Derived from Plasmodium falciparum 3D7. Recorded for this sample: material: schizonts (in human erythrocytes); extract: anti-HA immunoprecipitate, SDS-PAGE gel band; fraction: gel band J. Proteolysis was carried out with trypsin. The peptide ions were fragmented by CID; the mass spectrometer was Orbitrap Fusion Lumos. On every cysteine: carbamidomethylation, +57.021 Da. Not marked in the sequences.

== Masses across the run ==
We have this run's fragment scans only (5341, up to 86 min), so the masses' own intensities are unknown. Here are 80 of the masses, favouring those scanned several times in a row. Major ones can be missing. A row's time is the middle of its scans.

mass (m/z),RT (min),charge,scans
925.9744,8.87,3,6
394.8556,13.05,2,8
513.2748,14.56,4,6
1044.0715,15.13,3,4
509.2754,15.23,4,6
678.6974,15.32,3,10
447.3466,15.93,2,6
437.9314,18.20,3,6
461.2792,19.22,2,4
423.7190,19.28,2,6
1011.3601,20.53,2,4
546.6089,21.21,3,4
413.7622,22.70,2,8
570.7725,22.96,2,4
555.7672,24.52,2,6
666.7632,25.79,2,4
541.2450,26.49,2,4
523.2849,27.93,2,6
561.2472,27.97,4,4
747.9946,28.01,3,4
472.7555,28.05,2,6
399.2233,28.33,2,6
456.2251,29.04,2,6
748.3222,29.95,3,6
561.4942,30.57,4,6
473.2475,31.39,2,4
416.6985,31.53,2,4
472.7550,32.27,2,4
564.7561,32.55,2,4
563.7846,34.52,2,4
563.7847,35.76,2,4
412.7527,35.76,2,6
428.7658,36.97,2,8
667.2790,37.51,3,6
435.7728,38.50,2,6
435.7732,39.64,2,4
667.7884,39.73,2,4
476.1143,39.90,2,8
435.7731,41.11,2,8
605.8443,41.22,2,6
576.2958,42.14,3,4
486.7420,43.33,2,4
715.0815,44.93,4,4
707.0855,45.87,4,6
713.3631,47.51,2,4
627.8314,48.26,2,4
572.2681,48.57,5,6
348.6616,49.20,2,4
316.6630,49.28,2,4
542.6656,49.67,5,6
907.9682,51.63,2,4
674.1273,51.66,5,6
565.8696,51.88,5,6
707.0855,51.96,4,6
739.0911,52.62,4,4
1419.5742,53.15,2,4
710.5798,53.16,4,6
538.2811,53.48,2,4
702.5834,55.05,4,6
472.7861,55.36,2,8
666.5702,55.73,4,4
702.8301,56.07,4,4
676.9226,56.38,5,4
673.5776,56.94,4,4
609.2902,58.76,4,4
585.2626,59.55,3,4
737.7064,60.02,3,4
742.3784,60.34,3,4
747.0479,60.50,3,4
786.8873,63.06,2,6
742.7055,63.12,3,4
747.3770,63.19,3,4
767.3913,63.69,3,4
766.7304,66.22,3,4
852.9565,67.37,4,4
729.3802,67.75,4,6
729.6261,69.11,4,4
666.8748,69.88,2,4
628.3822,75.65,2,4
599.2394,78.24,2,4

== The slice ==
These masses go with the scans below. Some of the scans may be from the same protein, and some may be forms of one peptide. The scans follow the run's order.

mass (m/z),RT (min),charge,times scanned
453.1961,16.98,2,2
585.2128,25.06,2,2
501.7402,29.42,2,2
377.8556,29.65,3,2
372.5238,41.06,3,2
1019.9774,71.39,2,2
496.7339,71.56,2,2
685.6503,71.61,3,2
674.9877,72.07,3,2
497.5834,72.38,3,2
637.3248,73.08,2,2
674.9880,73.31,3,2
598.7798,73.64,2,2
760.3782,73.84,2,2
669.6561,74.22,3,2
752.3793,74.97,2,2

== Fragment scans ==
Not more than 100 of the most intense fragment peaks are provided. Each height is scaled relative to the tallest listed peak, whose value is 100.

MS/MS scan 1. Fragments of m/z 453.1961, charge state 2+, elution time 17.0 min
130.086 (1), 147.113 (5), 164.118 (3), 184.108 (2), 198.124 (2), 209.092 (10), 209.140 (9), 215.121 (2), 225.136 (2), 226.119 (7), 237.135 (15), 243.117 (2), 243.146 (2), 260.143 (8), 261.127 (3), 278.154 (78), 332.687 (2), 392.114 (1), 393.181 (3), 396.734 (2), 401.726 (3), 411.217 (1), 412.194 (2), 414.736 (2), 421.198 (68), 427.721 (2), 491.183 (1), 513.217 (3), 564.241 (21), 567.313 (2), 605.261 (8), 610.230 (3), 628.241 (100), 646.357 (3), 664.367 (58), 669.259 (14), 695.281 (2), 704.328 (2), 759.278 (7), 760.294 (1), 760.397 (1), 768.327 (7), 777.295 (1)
Annotation:
y1 147.113
y2 278.154
y3 393.181
y5 669.259
y6 768.327
b2 237.135
b4 513.217
b5 628.241
b6 759.278
y1-NH3 130.086
y2-H2O 260.143
y2-NH3 261.127
y5-CH4SO 605.261
y6-CH4SO 704.328
b5-CH4SO 564.241
b5-H2O 610.230
b6-CH4SO 695.281
a2 209.140
parent-CH4SO^2 421.198
int(M(+15.99)ED) 392.114
int(VM(+15.99)ED) 491.183
Call: HVM(+15.99)EDMK [0.99]

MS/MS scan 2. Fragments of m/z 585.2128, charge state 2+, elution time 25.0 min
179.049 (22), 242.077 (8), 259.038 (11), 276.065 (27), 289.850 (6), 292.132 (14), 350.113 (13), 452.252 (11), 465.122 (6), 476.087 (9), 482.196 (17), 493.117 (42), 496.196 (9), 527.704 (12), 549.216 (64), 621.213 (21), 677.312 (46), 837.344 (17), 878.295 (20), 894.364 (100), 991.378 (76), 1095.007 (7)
Annotation:
y1 179.049
y2 292.132
y4 549.216
y5 677.312
y6 837.344
y7 894.364
y8^2 527.704
b2 276.065
b4 493.117
b5 621.213
b7 878.295
b8 991.378
b8^2 496.196
a4 465.122
Call: DCGCKPCIC [0.99]

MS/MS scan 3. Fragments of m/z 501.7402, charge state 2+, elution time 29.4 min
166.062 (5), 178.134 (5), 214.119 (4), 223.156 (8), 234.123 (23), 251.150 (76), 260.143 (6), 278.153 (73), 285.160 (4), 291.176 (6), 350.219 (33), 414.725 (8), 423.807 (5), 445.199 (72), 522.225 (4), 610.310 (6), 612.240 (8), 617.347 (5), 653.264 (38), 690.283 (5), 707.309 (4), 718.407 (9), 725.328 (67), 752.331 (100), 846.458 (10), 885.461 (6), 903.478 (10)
Annotation:
y2 278.153
y4 522.225
y5 653.264
y6 752.331
y7^2 445.199
b2 251.150
b3 350.219
b6 725.328
y2-H2O 260.143
a2 223.156
Call: LHVMEDMK [0.99]

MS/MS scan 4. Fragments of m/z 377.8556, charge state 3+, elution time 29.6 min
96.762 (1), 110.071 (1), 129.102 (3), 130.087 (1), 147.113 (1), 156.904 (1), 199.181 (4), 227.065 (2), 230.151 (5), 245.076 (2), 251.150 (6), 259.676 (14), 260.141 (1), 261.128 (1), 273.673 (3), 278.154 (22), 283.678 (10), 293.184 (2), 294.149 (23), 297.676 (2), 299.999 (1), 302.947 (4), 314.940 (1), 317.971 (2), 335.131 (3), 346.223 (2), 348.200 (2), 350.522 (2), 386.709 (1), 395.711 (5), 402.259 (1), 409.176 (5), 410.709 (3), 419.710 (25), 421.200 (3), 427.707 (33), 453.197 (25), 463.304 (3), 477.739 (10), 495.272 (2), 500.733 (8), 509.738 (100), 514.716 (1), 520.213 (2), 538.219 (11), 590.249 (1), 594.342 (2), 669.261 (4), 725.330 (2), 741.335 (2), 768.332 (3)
Against scan 1, the neutral mass is about 226.17 Da heavier. Recurring here: that scan's y1, y5 and y6. Shifted by that mass: scan 1's b2 to 463.304 (b4 here).
Annotation:
y1 147.113
y2 294.149
y3 409.176
y4 538.219
y5 669.261
y5^2 335.131
y6 768.332
y7^2 453.197
y8^2 509.738
b4 463.304
b5 594.342
b5^2 297.676
b7^2 419.710
y1-H2O 129.102
y1-NH3 130.087
y2-CH4SO 230.151
y4-H2O 520.213
y7-CH4SO^2 421.200
y8-CH4SO^2 477.739
y8-H2O^2 500.733
b3-H2O 346.223
b7-H2O^2 410.709
a2 199.181
int(ED-H2O) 227.065
int(ED) 245.076
int(LH) 251.150
Imm-H 110.071
Call: LLHVMEDM(+15.99)K [0.99]

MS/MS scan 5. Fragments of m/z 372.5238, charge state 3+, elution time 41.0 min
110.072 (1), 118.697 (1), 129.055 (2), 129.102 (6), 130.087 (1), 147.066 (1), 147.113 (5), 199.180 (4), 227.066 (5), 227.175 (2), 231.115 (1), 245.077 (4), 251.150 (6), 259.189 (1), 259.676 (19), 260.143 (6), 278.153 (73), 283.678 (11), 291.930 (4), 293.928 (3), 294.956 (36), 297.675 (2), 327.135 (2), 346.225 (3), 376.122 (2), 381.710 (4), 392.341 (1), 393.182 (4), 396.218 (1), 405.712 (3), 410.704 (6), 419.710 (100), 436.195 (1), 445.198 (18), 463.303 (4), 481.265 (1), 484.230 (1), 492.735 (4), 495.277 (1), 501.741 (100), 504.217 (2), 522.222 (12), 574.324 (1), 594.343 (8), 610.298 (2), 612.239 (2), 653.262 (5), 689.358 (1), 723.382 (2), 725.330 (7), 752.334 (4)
Against scan 4, the neutral mass is about 16.00 Da lighter. The peaks in common include that scan's b4, b5, b5^2, b7^2 and y1. Shifted by that mass, divided by the ion's charge: that scan's y2 to 278.153, y3 to 393.182, y4 to 522.222, y5 to 653.262, y5^2 to 327.135.
Annotation:
y1 147.113
y2 278.153
y3 393.182
y4 522.222
y5 653.262
y5^2 327.135
y6 752.334
y7^2 445.198
y8^2 501.741
b2 227.175
b4 463.303
b5 594.343
b5^2 297.675
b6 723.382
b7^2 419.710
y1-H2O 129.102
y1-NH3 130.087
y2-H2O 260.143
y4-H2O 504.217
y7-H2O^2 436.195
y8-H2O^2 492.735
b3-H2O 346.225
b7-H2O^2 410.704
a2 199.180
int(ED-H2O) 227.066
int(VM) 231.115
int(ED) 245.077
int(LH) 251.150
Imm-H 110.072
Call: LLHVMEDMK [0.99]

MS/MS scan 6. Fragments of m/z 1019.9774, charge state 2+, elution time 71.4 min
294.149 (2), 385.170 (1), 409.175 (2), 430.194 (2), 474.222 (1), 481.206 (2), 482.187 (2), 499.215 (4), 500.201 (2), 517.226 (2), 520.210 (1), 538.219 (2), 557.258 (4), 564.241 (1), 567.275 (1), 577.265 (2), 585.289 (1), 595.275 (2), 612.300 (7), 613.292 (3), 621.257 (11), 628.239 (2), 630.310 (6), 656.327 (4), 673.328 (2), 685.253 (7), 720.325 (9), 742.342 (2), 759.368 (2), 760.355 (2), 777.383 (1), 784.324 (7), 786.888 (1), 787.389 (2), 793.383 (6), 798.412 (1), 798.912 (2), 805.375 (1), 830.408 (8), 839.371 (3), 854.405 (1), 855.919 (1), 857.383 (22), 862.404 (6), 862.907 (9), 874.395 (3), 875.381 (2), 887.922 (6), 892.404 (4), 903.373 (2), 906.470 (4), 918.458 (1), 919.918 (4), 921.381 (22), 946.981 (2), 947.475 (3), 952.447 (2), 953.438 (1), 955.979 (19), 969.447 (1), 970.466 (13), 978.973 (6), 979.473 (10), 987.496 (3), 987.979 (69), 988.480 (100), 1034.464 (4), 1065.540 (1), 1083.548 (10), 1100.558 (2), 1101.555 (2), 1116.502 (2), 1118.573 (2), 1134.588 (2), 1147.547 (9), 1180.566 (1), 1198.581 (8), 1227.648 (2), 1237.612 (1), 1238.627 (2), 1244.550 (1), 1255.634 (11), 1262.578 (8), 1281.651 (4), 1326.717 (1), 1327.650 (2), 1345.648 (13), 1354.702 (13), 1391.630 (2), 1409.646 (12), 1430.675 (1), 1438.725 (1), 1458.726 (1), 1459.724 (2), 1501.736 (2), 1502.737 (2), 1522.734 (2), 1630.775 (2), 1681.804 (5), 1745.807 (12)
Relative to scan 4, this peptide measures about 907.40 Da heavier. Shared peaks include that scan's y2, y3 and y4. Shifted by that mass: scan 4's b5 to 1501.736 (b13 here).
Annotation:
y2 294.149
y3 409.175
y4 538.219
y5 685.253
y6 784.324
y7 921.381
y8 1034.464
y9 1147.547
y10 1262.578
y11 1409.646
y12 1522.734
y14^2 862.404
y15^2 919.918
b5 517.226
b6 630.310
b7 777.383
b8 892.404
b10 1118.573
b11 1255.634
b12 1354.702
b13 1501.736
b14 1630.775
b15 1745.807
y4-CH4SO 474.222
y4-H2O 520.210
y5-CH4SO 621.257
y6-CH4SO 720.325
y7-CH4SO 857.383
y7-H2O 903.373
y8-CH4SO 970.466
y9-CH4SO 1083.548
y10-CH4SO 1198.581
y11-CH4SO 1345.648
y11-H2O 1391.630
y12-CH4SO 1458.726
y14-CH4SO^2 830.408
y15-CH4SO^2 887.922
b4-H2O 385.170
b5-H2O 499.215
b5-NH3 500.201
b6-H2O 612.300
b7-H2O 759.368
b7-NH3 760.355
b8-H2O 874.395
b8-NH3 875.381
b10-H2O 1100.558
b10-NH3 1101.555
b11-H2O 1237.612
b15-CH4SO 1681.804
parent-CH4SO^2 987.979
int(IDSN) 430.194
y14^2 isotope 862.907
parent-CH4SO^2 isotope 988.480
y12-CH4SO isotope 1459.724
b13 isotope 1502.737
Call: SIDSNIFDLLHVM(+15.99)EDM(+15.99)K [0.99]

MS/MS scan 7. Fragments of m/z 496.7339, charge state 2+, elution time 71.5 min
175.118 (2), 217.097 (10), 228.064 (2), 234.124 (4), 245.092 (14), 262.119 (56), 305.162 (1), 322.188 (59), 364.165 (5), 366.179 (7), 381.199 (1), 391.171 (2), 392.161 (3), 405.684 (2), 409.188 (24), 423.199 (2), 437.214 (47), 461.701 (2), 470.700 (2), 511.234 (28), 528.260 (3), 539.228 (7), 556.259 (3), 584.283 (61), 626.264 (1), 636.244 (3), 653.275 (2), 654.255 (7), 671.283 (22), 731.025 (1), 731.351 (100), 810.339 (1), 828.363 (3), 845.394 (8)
Annotation:
y1 175.118
y2 322.188
y3 437.214
y4 584.283
y5 731.351
y5^2 366.179
y6 845.394
y6^2 423.199
b2 262.119
b3 409.188
b4 556.259
b5 671.283
y2-NH3 305.162
y6-NH3 828.363
b2-NH3 245.092
b3-NH3 392.161
b4-NH3 539.228
b5-H2O 653.275
b5-NH3 654.255
a2 234.124
a4 528.260
Call: FNFFDFR [0.99]

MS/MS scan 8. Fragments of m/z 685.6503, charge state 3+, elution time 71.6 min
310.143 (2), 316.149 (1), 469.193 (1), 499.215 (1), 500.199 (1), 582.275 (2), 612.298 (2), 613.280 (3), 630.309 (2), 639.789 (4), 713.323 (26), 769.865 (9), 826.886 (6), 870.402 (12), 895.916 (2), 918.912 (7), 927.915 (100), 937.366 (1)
Against scan 6, the neutral mass is about 15.99 Da heavier. Shared peaks include scan 6's b6. Moved by the same mass, divided by the ion's charge: that scan's y2 to 310.143, y14^2 to 870.402, y15^2 to 927.915.
Annotation:
y2 310.143
y7^2 469.193
y9^2 582.275
y10^2 639.789
y11^2 713.323
y12^2 769.865
y13^2 826.886
y14^2 870.402
y15^2 927.915
b3 316.149
b6 630.309
y15-CH4SO^2 895.916
y15-H2O^2 918.912
b5-H2O 499.215
b5-NH3 500.199
b6-H2O 612.298
b6-NH3 613.280
Call: SIDSNIFDLLHVM(+15.99)EDM(+31.99)K [0.90]

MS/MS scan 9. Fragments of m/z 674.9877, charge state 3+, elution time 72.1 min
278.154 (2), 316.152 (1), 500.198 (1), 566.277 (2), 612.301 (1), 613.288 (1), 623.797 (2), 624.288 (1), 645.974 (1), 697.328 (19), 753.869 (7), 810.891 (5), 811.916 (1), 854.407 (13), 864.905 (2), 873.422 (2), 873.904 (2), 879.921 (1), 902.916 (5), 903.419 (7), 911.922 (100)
Relative to scan 6, the neutral mass is about 16.00 Da lighter. Shifted by that mass, divided by the ion's charge: scan 6's y2 to 278.154, y14^2 to 854.407, y15^2 to 911.922.
Annotation:
y2 278.154
y9^2 566.277
y10^2 623.797
y11^2 697.328
y12^2 753.869
y13^2 810.891
y14^2 854.407
y15^2 911.922
y16^3 645.974
b3 316.152
b15^2 873.422
y15-CH4SO^2 879.921
y15-H2O^2 902.916
y15-NH3^2 903.419
b5-NH3 500.198
b6-H2O 612.301
b6-NH3 613.288
b15-NH3^2 864.905
Call: SIDSNIFDLLHVM(+15.99)EDMK [0.90]; else SIDSNIFDLLHVMEDM(+15.99)K [0.05]

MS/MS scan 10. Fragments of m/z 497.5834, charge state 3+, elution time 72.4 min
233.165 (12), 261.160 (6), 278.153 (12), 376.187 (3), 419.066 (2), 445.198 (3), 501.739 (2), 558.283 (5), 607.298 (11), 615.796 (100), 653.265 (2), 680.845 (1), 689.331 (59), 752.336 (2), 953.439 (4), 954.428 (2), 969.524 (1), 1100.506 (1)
Compared with scan 5, the neutral mass is about 375.18 Da heavier. Recurring here: scan 5's y2, y5, y6, y7^2 and y8^2. Shifted by that mass, divided by the ion's charge: scan 5's b5 to 969.524 (b8 here), b7^2 to 607.298 (b10^2 here).
Annotation:
y2 278.153
y5 653.265
y6 752.336
y7^2 445.198
y8^2 501.739
y9^2 558.283
y10^2 615.796
y11^2 689.331
b2 261.160
b3 376.187
b8 969.524
b10^2 607.298
a2 233.165
Call: IFDLLHVMEDMK [0.99]

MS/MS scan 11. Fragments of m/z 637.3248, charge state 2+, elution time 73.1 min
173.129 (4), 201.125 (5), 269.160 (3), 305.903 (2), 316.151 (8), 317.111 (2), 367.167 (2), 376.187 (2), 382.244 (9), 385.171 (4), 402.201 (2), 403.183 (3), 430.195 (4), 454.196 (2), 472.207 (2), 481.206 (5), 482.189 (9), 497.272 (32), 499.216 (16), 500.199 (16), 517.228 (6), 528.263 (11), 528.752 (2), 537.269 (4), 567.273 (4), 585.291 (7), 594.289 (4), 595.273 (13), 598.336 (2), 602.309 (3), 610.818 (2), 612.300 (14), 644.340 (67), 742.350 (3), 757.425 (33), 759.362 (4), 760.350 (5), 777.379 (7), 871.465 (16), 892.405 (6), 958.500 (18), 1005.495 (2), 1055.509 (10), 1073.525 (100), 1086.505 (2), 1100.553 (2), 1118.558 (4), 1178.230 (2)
Compared with scan 6, the neutral mass is about 765.31 Da lighter. Recurring here: that scan's b5, b7 and b8. Shifted by that mass: that scan's y8 to 269.160 (y2 here), y9 to 382.244 (y3 here), y10 to 497.272 (y4 here), y11 to 644.340 (y5 here), y12 to 757.425 (y6 here).
Annotation:
y2 269.160
y3 382.244
y4 497.272
y5 644.340
y6 757.425
y7 871.465
y8 958.500
y9 1073.525
y9^2 537.269
b2 201.125
b3 316.151
b4 403.183
b5 517.228
b7 777.379
b8 892.405
b9 1005.495
y9-H2O 1055.509
y9-H2O^2 528.263
y9-NH3^2 528.752
y10-NH3^2 585.291
b4-H2O 385.171
b5-H2O 499.216
b5-NH3 500.199
b6-H2O 612.300
b7-H2O 759.362
b7-NH3 760.350
b10-H2O 1100.553
a2 173.129
int(DSN) 317.111
int(IFD) 376.187
int(IDSN) 430.195
Call: SIDSNIFDLLH [0.99]

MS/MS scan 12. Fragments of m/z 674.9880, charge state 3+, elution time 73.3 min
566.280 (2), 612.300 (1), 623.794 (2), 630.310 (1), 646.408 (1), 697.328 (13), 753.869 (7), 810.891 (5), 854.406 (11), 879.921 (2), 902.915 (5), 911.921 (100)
The same precursor as scan 9. Recurring here: scan 9's y9^2, y10^2, y11^2, y12^2, y13^2, y14^2 and y15^2.
Annotation:
y9^2 566.280
y10^2 623.794
y11^2 697.328
y12^2 753.869
y13^2 810.891
y14^2 854.406
y15^2 911.921
b6 630.310
y15-CH4SO^2 879.921
y15-H2O^2 902.915
b6-H2O 612.300
Call: SIDSNIFDLLHVM(+15.99)EDMK [0.50]; else SIDSNIFDLLHVMEDM(+15.99)K [0.40]

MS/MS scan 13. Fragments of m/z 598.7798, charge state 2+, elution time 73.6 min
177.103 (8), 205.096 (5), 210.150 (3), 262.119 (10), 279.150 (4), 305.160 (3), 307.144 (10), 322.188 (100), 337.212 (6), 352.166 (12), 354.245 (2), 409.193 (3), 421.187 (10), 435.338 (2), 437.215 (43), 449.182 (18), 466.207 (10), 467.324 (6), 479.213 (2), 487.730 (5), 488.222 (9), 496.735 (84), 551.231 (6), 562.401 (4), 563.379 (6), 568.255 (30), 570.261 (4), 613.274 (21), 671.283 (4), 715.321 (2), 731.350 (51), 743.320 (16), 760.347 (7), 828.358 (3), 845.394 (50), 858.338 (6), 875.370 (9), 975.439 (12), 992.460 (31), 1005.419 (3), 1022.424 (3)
Relative to scan 7, this peptide measures about 204.09 Da heavier. Recurring here: scan 7's y2, y3, y5 and y6. Shifted by that mass: that scan's b2 to 466.207 (b4 here), b3 to 613.274 (b5 here), b4 to 760.347 (b6 here), b5 to 875.370 (b7 here).
Annotation:
y2 322.188
y3 437.215
y5 731.350
y6 845.394
y7 992.460
y7^2 496.735
y8^2 570.261
b2 205.096
b3 352.166
b4 466.207
b5 613.274
b6 760.347
b7 875.370
b8 1022.424
y2-NH3 305.160
y6-NH3 828.358
y7-NH3 975.439
y7-H2O^2 487.730
y7-NH3^2 488.222
b4-NH3 449.182
b6-NH3 743.320
b7-NH3 858.338
b8-NH3 1005.419
a2 177.103
int(FN) 262.119
Call: GFFNFFDFR [0.99]

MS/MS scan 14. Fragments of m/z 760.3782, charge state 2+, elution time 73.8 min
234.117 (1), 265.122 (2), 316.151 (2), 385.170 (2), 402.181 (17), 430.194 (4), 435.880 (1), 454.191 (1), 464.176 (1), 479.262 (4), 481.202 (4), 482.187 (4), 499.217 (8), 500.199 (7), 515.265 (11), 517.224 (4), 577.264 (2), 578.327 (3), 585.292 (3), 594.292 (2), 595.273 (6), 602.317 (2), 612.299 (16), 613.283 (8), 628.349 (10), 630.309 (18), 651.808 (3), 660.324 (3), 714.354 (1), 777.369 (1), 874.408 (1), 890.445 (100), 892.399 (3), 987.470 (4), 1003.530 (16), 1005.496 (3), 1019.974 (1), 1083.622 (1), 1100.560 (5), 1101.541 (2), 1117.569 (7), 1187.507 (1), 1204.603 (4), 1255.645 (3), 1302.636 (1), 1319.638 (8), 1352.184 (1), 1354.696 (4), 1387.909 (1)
Relative to scan 6, the neutral mass is about 519.20 Da lighter. Recurring here: that scan's b5, b6, b7, b8, b11 and b12. Moved by the same mass: that scan's y6 to 265.122 (y2 here), y7 to 402.181 (y3 here), y8 to 515.265 (y4 here), y9 to 628.349 (y5 here), y11 to 890.445 (y7 here).
Annotation:
y2 265.122
y3 402.181
y4 515.265
y5 628.349
y7 890.445
y8 1003.530
y9 1117.569
y10 1204.603
y11 1319.638
y11^2 660.324
b3 316.151
b5 517.224
b6 630.309
b7 777.369
b8 892.399
b9 1005.496
b11 1255.645
b12 1354.696
y10-NH3^2 594.292
y11-NH3^2 651.808
b4-H2O 385.170
b5-H2O 499.217
b5-NH3 500.199
b6-H2O 612.299
b6-NH3 613.283
b9-H2O 987.470
b10-H2O 1100.560
b10-NH3 1101.541
a6 602.317
int(IDSN) 430.194
int(DLLH) 479.262
Call: SIDSNIFDLLHVM(+15.99) [0.99]

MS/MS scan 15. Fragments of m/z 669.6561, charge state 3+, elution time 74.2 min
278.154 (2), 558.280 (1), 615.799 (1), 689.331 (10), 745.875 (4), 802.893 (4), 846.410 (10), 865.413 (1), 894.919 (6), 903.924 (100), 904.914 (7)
Relative to scan 9, this peptide measures about 15.99 Da lighter. The peaks in common include that scan's y2. Moved by the same mass, divided by the ion's charge: that scan's b15^2 to 865.413, y9^2 to 558.280, y10^2 to 615.799, y11^2 to 689.331, y12^2 to 745.875.
Annotation:
y2 278.154
y9^2 558.280
y10^2 615.799
y11^2 689.331
y12^2 745.875
y13^2 802.893
y14^2 846.410
y15^2 903.924
b15^2 865.413
y15-H2O^2 894.919
Call: SIDSNIFDLLHVMEDMK [0.99]

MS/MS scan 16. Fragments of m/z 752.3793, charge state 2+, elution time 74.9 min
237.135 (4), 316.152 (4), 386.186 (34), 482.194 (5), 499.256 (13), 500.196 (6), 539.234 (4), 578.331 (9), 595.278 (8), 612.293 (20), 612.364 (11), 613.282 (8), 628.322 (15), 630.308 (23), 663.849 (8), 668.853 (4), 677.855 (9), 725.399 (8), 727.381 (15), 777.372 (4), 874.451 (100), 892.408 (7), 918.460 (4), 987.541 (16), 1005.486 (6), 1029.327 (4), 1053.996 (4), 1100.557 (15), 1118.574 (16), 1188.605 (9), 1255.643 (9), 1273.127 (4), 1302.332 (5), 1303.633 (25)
Against scan 14, the neutral mass is about 16.00 Da lighter. Recurring here: that scan's b3, b6, b7, b8, b9 and b11. Shifted by that mass: that scan's y3 to 386.186, y5 to 612.364, y7 to 874.451, y8 to 987.541, y10 to 1188.605.
Annotation:
y3 386.186
y5 612.364
y6 727.381
y7 874.451
y8 987.541
y10 1188.605
y11 1303.633
b3 316.152
b6 630.308
b7 777.372
b8 892.408
b9 1005.486
b10 1118.574
b11 1255.643
b11^2 628.322
b12^2 677.855
b5-NH3 500.196
b6-H2O 612.293
b6-NH3 613.282
b10-H2O 1100.557
b12-H2O^2 668.853
int(HV) 237.135
Call: SIDSNIFDLLHVM [0.99]

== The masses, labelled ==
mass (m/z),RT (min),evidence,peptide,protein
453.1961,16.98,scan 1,HVM(+15.99)EDMK,Merozoite surface protein MSA180 (Q8IJQ4)
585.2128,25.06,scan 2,DCGCKPCIC,-
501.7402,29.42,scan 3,LHVMEDMK,Merozoite surface protein MSA180 (Q8IJQ4)
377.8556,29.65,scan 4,LLHVMEDM(+15.99)K,Merozoite surface protein MSA180 (Q8IJQ4)
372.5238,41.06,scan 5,LLHVMEDMK,Merozoite surface protein MSA180 (Q8IJQ4)
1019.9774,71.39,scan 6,SIDSNIFDLLHVM(+15.99)EDM(+15.99)K,Merozoite surface protein MSA180 (Q8IJQ4)
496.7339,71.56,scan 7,FNFFDFR,Merozoite surface protein MSA180 (Q8IJQ4)
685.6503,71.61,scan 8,SIDSNIFDLLHVM(+15.99)EDM(+31.99)K,Merozoite surface protein MSA180 (Q8IJQ4)
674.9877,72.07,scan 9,SIDSNIFDLLHVM(+15.99)EDMK (site uncertain),Merozoite surface protein MSA180 (Q8IJQ4)
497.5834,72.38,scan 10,IFDLLHVMEDMK,Merozoite surface protein MSA180 (Q8IJQ4)
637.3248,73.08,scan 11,SIDSNIFDLLH,Merozoite surface protein MSA180 (Q8IJQ4)
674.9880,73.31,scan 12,SIDSNIFDLLHVM(+15.99)EDMK (site uncertain),Merozoite surface protein MSA180 (Q8IJQ4)
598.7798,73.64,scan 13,GFFNFFDFR,Merozoite surface protein MSA180 (Q8IJQ4)
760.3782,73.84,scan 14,SIDSNIFDLLHVM(+15.99),Merozoite surface protein MSA180 (Q8IJQ4)
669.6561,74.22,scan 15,SIDSNIFDLLHVMEDMK,Merozoite surface protein MSA180 (Q8IJQ4)
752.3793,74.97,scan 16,SIDSNIFDLLHVM,Merozoite surface protein MSA180 (Q8IJQ4)

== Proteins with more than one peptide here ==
- Scans 1, 3, 4, 5, 6, 7, 8, 9, 10, 11, 12, 13, 14, 15 and 16: 9 peptides of Merozoite surface protein MSA180 (PF3D7_1014100, Q8IJQ4). These scans cover residues 523-531 and 534-550 of its 1455 residues.